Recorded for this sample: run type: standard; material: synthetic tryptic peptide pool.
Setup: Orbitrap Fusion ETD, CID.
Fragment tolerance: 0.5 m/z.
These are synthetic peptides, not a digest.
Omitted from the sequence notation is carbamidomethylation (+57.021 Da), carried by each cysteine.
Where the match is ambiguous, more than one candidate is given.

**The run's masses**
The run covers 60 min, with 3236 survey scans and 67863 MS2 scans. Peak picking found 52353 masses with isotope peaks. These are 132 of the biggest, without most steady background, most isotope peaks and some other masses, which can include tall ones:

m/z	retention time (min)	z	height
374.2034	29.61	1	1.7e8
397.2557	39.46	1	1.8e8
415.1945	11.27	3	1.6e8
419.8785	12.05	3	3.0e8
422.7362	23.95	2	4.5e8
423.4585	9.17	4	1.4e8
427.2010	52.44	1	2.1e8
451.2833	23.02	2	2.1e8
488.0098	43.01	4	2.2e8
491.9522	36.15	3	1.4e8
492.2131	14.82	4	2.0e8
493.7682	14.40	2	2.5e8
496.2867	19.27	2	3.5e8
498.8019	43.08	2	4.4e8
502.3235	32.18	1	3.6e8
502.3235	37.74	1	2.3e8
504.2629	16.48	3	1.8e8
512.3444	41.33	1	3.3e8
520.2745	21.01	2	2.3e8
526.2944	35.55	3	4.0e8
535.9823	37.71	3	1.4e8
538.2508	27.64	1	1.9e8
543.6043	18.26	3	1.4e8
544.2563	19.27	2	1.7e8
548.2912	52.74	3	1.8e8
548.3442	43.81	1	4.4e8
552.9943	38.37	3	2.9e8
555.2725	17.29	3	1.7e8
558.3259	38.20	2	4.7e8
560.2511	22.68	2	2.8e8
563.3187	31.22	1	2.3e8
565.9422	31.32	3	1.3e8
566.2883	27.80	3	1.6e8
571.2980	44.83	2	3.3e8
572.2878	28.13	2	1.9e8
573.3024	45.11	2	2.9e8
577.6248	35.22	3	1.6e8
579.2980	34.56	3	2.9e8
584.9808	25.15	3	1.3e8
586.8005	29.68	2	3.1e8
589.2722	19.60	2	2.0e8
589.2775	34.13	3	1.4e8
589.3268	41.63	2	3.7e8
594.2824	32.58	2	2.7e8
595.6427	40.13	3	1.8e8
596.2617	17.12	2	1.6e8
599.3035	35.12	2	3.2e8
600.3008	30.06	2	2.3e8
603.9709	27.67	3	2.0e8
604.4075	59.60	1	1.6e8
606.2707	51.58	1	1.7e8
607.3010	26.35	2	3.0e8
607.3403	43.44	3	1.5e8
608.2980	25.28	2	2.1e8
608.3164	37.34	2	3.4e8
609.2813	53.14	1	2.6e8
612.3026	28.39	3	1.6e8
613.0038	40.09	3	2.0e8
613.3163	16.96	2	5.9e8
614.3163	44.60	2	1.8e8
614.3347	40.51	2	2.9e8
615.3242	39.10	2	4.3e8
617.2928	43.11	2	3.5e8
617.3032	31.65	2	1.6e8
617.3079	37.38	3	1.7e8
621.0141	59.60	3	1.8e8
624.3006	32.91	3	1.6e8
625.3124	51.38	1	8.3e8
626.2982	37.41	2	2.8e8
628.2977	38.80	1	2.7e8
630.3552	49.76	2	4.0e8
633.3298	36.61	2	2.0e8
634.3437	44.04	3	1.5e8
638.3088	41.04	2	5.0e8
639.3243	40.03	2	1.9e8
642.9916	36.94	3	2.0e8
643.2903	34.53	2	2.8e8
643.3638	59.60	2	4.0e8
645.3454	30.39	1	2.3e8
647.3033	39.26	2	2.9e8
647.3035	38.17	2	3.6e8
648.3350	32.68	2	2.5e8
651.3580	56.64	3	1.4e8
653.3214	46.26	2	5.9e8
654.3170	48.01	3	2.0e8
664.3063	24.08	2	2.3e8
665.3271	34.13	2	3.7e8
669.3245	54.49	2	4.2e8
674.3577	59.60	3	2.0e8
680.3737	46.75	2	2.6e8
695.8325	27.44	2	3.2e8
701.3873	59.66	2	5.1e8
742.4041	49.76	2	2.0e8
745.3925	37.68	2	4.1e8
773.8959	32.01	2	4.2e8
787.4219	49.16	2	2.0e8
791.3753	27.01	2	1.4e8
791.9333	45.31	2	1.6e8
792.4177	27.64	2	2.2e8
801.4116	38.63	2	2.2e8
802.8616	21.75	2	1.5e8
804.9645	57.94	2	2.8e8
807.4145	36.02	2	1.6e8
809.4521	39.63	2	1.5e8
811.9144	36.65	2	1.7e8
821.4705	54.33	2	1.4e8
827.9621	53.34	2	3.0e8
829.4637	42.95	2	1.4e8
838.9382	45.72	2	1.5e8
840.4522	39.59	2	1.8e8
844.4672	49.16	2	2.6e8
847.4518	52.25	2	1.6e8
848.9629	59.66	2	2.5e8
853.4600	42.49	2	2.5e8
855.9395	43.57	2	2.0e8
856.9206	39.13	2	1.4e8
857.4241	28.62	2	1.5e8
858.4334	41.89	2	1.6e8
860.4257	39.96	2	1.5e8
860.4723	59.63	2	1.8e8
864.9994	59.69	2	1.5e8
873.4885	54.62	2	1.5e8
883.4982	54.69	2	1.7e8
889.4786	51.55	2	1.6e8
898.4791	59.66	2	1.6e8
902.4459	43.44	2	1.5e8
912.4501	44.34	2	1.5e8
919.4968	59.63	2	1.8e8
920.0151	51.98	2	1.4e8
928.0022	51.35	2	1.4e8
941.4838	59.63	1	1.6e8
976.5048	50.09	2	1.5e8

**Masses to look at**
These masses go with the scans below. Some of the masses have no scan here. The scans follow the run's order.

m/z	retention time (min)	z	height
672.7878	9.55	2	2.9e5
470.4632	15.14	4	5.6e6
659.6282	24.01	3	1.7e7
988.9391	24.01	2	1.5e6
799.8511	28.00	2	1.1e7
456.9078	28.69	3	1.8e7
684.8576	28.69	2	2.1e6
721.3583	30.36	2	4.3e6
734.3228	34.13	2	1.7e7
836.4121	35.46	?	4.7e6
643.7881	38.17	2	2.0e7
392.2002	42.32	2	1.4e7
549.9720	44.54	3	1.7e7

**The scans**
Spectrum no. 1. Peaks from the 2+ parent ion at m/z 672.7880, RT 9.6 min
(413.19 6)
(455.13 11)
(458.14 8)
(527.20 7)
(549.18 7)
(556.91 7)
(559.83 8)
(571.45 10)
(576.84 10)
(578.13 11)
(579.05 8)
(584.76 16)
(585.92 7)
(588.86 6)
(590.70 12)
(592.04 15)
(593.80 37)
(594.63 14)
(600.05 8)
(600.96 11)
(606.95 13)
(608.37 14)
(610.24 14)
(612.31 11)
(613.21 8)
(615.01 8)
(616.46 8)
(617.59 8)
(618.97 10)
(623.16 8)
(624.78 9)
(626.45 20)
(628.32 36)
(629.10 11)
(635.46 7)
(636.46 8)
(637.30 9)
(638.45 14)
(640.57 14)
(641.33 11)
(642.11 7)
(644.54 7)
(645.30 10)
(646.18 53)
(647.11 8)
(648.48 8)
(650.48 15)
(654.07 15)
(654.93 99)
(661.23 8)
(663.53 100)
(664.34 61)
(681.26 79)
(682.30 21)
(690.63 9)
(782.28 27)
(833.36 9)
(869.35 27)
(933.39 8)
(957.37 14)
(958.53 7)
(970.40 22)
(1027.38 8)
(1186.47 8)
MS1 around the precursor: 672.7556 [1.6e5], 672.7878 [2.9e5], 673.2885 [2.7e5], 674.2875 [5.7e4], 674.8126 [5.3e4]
Interpreted peaks: 455.13 [y5]; 681.26 [y7 +PE]; 782.28 [y8 +T]; 869.35 [y9 +S]; 970.40 [y10 +T]; 1186.47 [y12 +SE]; 593.80 [y12++]; 1027.38 [b10]; 458.14 [b5-H2O]; 646.18 [b7-H2O]; 663.53 [precursor-H2O++]; 647.11 [b7-H2O iso1]; 682.30 [y7 iso1]
Likeliest peptide: SASETSTPEHQGGG [high]

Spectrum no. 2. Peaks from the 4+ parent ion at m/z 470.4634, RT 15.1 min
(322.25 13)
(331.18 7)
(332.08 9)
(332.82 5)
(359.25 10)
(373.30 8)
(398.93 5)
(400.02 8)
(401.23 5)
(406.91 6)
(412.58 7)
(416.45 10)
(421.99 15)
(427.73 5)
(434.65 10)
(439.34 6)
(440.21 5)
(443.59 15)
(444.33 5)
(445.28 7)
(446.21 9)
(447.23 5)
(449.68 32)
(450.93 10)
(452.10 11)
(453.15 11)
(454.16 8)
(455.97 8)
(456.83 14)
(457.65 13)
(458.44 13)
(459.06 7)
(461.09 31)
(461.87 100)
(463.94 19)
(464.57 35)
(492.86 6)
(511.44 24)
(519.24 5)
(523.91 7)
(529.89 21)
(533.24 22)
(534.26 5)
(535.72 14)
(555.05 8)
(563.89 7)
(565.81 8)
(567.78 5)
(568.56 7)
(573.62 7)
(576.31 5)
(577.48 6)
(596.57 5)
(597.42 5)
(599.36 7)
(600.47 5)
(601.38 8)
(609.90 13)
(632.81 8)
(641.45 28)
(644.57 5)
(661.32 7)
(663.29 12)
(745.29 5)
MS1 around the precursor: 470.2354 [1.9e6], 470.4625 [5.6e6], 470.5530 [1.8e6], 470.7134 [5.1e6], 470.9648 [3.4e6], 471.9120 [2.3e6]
Interpreted peaks: 359.25 [y3 +LAR]; 446.21 [y4 +S]; 533.24 [y5 +S]; 661.32 [y6 +Q]; 456.83 [y8++ +NH]; 565.81 [y10++ +AF]; 609.90 [b10++]; 449.68 [b11+++ +Q]; 534.26 [y5 iso1]
Likeliest peptide: CNECGKAFNHQSSLAR [fairly high]

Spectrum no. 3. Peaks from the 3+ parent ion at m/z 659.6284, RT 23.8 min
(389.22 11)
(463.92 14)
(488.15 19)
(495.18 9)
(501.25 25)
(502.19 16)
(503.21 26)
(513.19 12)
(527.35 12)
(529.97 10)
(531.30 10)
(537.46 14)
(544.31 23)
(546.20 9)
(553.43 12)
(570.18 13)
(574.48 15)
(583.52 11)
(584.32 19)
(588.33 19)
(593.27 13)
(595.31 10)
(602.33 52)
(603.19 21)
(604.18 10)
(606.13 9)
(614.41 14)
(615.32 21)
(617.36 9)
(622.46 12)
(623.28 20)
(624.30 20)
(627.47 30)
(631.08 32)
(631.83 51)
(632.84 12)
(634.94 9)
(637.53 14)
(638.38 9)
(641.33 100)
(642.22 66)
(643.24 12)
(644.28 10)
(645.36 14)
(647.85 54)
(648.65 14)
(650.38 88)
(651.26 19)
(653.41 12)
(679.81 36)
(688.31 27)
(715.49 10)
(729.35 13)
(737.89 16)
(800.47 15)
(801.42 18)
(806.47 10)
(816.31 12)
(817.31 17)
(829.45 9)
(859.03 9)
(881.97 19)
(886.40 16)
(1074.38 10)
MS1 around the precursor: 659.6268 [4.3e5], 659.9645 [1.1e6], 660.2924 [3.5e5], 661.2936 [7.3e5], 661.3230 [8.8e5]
Interpreted peaks: 389.22 [y3 +QNK]; 503.21 [y4 +N]; 602.33 [y5 +V]; 715.49 [y6 +I]; 829.45 [y7 +N]; 886.40 [y8 +G]; 647.85 [y11++ +NM[Oxidation]F]; 546.20 [b8++]; 631.83 [b10++ +GN]; 688.31 [b11++ +I]; 737.89 [b12++ +V]; 859.03 [b14++ +NQ]; 584.32 [y5-H2O]; 603.19 [y5 iso1]
Likeliest peptide: QCHEQNM[Oxidation]FGNIVNQNK [high]

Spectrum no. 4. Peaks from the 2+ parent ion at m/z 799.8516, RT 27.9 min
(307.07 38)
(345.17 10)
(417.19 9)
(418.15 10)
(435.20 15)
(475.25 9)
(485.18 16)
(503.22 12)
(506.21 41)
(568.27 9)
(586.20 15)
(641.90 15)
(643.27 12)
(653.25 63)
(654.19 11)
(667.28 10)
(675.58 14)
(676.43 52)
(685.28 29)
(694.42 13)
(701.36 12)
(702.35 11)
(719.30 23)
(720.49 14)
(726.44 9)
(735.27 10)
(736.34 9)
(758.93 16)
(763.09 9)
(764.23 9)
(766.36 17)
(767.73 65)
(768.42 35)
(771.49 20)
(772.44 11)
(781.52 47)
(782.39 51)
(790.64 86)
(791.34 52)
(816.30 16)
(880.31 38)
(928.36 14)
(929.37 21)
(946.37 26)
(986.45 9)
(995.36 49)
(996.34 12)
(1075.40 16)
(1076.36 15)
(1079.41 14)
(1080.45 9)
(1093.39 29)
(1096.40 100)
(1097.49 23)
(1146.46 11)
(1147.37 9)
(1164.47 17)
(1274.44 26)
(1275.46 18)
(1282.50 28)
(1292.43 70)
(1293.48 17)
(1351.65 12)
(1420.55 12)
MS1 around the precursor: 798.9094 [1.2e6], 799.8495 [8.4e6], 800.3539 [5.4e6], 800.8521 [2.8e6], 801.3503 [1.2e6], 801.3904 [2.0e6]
Interpreted peaks: 307.07 [y2 +KC]; 435.20 [y3 +Q]; 506.21 [y4 +A]; 653.25 [y5 +M[Oxidation]]; 766.36 [y6 +I]; 880.31 [y7 +N]; 995.36 [y8 +D]; 1096.40 [y9 +T]; 1282.50 [y10 +W]; 641.90 [y10++]; 685.28 [y11++ +S]; 503.22 [b5]; 719.30 [b7 +TD]; 946.37 [b9 +NI]; 1093.39 [b10 +M[Oxidation]]; 1164.47 [b11 +A]; 1292.43 [b12 +Q]; 1420.55 [b13 +K]; 417.19 [y3-H2O]; 418.15 [y3-NH3]; 1079.41 [y9-NH3]; 676.43 [y11-H2O++]; 485.18 [b5-H2O]; 586.20 [b6-H2O]; 816.30 [b8-NH3]; 928.36 [b9-H2O]; 929.37 [b9-NH3]; 1075.40 [b10-H2O]; 1146.46 [b11-H2O]; 1274.44 [b12-H2O]; 475.25 [a5]; 790.64 [precursor-H2O++]; 654.19 [y5 iso1]; 720.49 [b7 iso1]; 996.34 [y8 iso1]; 1080.45 [y9-NH3 iso1]; 1097.49 [y9 iso1]; 1293.48 [b12 iso1]
Likeliest peptide: TGASWTDNIM[Oxidation]AQKC [high]

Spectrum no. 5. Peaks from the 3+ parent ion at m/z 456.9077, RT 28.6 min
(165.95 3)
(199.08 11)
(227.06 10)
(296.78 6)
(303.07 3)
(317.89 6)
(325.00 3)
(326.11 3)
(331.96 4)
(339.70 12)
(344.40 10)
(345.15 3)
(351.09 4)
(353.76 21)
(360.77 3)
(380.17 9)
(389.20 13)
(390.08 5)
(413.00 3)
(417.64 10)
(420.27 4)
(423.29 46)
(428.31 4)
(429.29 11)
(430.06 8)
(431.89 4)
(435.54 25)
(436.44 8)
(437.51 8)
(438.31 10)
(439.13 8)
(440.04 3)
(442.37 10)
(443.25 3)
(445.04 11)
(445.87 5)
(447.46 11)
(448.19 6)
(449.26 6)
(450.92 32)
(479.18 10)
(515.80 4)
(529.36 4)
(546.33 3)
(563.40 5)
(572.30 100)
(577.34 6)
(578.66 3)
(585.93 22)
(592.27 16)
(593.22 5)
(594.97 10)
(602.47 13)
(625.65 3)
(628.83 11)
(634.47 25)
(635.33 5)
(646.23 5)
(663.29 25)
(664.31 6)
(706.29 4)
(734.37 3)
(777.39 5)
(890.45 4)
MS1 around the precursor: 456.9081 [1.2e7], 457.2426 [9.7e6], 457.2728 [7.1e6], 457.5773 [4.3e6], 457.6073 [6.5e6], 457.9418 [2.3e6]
Interpreted peaks: 165.95 [y1 +M[Oxidation]]; 351.09 [y3 +GQ]; 479.18 [y4 +K]; 592.27 [y5 +I]; 663.29 [y6 +A]; 734.37 [y7 +A]; 585.93 [y10++ +LHW]; 634.47 [y11++ +P]; 423.29 [y11+++]; 199.08 [b2 +TP]; 449.26 [b4 +LH]; 706.29 [b6 +WA]; 353.76 [b6++]; 777.39 [b7 +A]; 389.20 [b7++]; 890.45 [b8 +I]; 602.47 [b11++ +KGQ]; 380.17 [b7-H2O++]; 450.92 [precursor-H2O+++]; 593.22 [y5 iso1]; 664.31 [y6 iso1]
Likeliest peptide: TPLHWAAIKGQM[Oxidation] [high]

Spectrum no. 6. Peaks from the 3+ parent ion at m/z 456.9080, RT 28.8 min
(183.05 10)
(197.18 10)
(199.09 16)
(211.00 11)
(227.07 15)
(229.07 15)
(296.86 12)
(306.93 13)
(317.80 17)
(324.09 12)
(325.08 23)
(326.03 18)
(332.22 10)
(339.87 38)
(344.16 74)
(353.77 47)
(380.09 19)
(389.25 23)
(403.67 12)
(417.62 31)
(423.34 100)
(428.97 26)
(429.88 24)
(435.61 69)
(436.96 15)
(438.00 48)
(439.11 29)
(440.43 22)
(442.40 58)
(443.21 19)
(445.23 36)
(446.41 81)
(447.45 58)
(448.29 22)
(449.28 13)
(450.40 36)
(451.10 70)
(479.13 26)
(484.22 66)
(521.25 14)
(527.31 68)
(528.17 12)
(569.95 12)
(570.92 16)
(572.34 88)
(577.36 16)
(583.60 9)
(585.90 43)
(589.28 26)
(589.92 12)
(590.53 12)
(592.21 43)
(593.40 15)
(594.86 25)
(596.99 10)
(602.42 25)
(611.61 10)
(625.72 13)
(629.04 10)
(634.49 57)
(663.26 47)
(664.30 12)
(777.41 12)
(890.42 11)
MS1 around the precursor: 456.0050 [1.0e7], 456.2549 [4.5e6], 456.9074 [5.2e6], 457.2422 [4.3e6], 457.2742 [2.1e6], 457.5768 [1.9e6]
Same precursor as scan 5 and at about the same time. Recurring here: scan 5's b8, b11++, y4, y5, y6, y10++, y11++ and y11+++.
Interpreted peaks: 479.13 [y4]; 592.21 [y5 +I]; 663.26 [y6 +A]; 332.22 [y6++]; 585.90 [y10++]; 634.49 [y11++ +P]; 423.34 [y11+++]; 199.09 [b2 +TP]; 353.77 [b6++]; 777.41 [b7 +A]; 389.25 [b7++]; 890.42 [b8 +I]; 602.42 [b11++ +KGQ]; 451.10 [precursor-H2O+++]; 593.40 [y5 iso1]; 664.30 [y6 iso1]
Likeliest peptide: TPLHWAAIKGQM[Oxidation] [high]

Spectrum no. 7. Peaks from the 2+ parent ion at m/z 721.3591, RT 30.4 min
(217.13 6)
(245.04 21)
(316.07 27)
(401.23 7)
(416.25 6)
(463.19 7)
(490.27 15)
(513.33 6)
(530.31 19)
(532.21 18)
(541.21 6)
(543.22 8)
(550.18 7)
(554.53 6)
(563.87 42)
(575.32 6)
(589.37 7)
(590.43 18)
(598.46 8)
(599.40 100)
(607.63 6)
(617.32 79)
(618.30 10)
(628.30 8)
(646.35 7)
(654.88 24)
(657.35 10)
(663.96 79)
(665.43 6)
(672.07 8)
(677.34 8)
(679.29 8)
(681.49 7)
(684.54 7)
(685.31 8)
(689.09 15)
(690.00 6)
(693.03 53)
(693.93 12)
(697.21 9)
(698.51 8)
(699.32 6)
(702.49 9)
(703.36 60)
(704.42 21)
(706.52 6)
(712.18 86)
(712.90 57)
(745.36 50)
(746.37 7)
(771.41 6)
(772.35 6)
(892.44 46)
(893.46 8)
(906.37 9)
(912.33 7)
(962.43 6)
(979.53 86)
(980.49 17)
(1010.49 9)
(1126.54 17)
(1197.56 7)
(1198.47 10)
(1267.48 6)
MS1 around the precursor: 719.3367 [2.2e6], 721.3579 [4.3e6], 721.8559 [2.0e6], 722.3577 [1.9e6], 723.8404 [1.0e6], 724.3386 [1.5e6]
Interpreted peaks: 416.25 [y3 +LQR]; 530.31 [y4 +N]; 617.32 [y5 +S]; 745.36 [y6 +K]; 892.44 [y7 +F]; 979.53 [y8 +S]; 490.27 [y8++]; 1126.54 [y9 +F]; 563.87 [y9++]; 1197.56 [y10 +A]; 599.40 [y10++]; 663.96 [y11++ +E]; 245.04 [b2 +DE]; 316.07 [b3 +A]; 463.19 [b4 +F]; 550.18 [b5 +S]; 697.21 [b6 +F]; 912.33 [b8 +KS]; 1267.48 [b11 +NLQ]; 513.33 [y4-NH3]; 962.43 [y8-NH3]; 590.43 [y10-H2O++]; 654.88 [y11-H2O++]; 532.21 [b5-H2O]; 679.29 [b6-H2O]; 217.13 [a2]; 712.18 [precursor-H2O++]; 618.30 [y5 iso1]; 746.37 [y6 iso1]; 893.46 [y7 iso1]; 980.49 [y8 iso1]
Likeliest peptide: DEAFSFKSNLQR [high]

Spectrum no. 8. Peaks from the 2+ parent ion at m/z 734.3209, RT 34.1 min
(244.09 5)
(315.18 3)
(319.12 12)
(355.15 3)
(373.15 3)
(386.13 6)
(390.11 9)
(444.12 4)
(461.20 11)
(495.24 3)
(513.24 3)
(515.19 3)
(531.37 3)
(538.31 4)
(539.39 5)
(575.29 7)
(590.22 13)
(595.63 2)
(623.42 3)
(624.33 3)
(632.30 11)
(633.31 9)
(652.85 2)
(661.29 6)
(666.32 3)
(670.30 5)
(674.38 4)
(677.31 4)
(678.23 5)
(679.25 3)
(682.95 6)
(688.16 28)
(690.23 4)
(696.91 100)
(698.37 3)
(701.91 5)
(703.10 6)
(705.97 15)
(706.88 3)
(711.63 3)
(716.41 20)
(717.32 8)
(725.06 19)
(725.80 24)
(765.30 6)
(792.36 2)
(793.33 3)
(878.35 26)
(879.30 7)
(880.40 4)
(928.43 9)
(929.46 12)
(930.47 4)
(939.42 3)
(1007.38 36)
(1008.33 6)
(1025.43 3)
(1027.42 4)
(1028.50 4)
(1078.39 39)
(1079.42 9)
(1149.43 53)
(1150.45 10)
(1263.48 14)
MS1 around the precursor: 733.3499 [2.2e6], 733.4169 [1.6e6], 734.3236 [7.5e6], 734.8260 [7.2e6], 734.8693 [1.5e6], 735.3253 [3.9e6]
Interpreted peaks: 319.12 [y3 +NEG]; 390.11 [y4 +A]; 461.20 [y5 +A]; 590.22 [y6 +E]; 939.42 [y9 +HVL]; 666.32 [b5]; 765.30 [b6 +V]; 878.35 [b7 +L]; 1007.38 [b8 +E]; 1078.39 [b9 +A]; 1149.43 [b10 +A]; 1263.48 [b11 +N]; 632.30 [b11++]; 696.91 [b12++ +E]; 373.15 [y4-NH3]; 444.12 [y5-NH3]; 725.06 [precursor-H2O++]; 879.30 [b7 iso1]; 1008.33 [b8 iso1]; 1079.42 [b9 iso1]; 1150.45 [b10 iso1]
Likeliest peptide: SDYYHVLEAANEG [high]

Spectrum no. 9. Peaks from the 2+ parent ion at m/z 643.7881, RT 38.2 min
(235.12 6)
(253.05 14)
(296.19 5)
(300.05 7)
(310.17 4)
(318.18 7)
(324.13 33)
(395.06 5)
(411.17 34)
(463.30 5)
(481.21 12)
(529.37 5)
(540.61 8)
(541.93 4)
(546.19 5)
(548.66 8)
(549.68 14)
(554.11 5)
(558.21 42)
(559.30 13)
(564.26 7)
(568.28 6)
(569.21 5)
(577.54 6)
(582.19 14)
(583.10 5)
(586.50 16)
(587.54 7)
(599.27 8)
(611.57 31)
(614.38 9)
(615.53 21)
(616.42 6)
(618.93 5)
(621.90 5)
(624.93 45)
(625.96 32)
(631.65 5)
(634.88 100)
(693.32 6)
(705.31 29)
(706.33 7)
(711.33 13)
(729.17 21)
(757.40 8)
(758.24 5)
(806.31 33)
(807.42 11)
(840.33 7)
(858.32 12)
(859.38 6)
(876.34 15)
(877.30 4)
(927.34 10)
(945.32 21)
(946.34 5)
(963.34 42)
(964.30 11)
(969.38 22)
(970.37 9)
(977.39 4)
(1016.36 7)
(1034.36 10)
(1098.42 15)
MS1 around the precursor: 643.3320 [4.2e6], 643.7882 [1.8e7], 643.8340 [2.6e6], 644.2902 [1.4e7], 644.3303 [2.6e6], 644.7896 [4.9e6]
Interpreted peaks: 253.05 [y2 +PH]; 324.13 [y3 +A]; 411.17 [y4 +S]; 558.21 [y5 +F]; 705.31 [y6 +F]; 806.31 [y7 +T]; 969.38 [y8 +Y]; 1098.42 [y9 +E]; 549.68 [y9++]; 318.18 [b3 +STE]; 481.21 [b4 +Y]; 582.19 [b5 +T]; 729.17 [b6 +F]; 876.34 [b7 +F]; 963.34 [b8 +S]; 1034.36 [b9 +A]; 235.12 [y2-H2O]; 300.05 [b3-H2O]; 564.26 [b5-H2O]; 711.33 [b6-H2O]; 858.32 [b7-H2O]; 945.32 [b8-H2O]; 1016.36 [b9-H2O]; 634.88 [precursor-H2O++]; 559.30 [y5 iso1]; 583.10 [b5 iso1]; 706.33 [y6 iso1]; 807.42 [y7 iso1]; 859.38 [b7-H2O iso1]; 877.30 [b7 iso1]; 946.34 [b8-H2O iso1]; 964.30 [b8 iso1]; 970.37 [y8 iso1]
Likeliest peptide: STEYTFFSAPH [high]

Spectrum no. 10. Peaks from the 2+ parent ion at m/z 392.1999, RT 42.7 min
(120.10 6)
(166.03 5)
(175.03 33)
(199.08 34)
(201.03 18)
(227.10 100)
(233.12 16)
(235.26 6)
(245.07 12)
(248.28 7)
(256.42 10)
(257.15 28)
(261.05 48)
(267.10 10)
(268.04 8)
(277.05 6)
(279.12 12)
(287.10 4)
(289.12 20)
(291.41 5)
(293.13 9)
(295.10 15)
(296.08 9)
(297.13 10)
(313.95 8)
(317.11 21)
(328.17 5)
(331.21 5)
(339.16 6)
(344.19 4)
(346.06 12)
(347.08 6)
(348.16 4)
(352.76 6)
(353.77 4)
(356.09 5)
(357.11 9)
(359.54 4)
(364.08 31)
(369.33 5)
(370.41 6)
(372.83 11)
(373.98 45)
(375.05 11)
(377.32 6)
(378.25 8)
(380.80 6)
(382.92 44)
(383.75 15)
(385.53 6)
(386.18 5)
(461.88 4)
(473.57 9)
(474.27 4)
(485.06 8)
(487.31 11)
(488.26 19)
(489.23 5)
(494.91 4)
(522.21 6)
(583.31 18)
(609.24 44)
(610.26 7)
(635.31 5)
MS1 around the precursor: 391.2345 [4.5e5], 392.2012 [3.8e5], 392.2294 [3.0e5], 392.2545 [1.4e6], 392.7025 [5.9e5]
Interpreted peaks: nothing assigned
Likeliest peptide: unassigned

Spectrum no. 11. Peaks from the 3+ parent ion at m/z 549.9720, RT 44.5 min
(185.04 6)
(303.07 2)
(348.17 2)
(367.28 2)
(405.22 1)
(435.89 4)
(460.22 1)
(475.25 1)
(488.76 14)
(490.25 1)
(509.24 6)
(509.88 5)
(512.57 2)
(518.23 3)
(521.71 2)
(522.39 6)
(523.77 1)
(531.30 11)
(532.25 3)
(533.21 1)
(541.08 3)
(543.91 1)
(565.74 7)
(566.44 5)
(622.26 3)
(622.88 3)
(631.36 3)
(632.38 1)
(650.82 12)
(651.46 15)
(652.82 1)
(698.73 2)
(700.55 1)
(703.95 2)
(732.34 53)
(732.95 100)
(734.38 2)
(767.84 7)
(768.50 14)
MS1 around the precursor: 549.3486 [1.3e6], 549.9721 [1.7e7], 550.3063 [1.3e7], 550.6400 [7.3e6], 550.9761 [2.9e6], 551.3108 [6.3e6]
Interpreted peaks: 522.39 [y4]; 435.89 [y7++ +HPN]; 509.24 [y8++ +F]; 565.74 [y9++ +L]; 622.26 [y10++ +L]; 650.82 [y11++ +G]; 732.34 [y12++ +Y]; 488.76 [y12+++]; 767.84 [y13++ +A]; 185.04 [b2 +IA]; 348.17 [b3 +Y]; 518.23 [b5 +GL]; 631.36 [b6 +L]; 632.38 [b6 iso1]
Likeliest peptide: IAYGLLFHPNAYLR [high]

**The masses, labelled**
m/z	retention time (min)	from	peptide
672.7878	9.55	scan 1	SASETSTPEHQGGG
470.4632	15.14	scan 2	CNECGKAFNHQSSLAR
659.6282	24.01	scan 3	QCHEQNM[Oxidation]FGNIVNQNK
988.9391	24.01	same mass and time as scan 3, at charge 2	QCHEQNM[Oxidation]FGNIVNQNK
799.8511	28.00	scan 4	TGASWTDNIM[Oxidation]AQKC
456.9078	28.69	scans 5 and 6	TPLHWAAIKGQM[Oxidation]
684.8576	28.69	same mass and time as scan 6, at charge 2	TPLHWAAIKGQM[Oxidation]
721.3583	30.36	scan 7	DEAFSFKSNLQR
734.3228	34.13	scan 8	SDYYHVLEAANEG
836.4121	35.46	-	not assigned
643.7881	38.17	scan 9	STEYTFFSAPH
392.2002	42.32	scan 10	not assigned
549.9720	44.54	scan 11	IAYGLLFHPNAYLR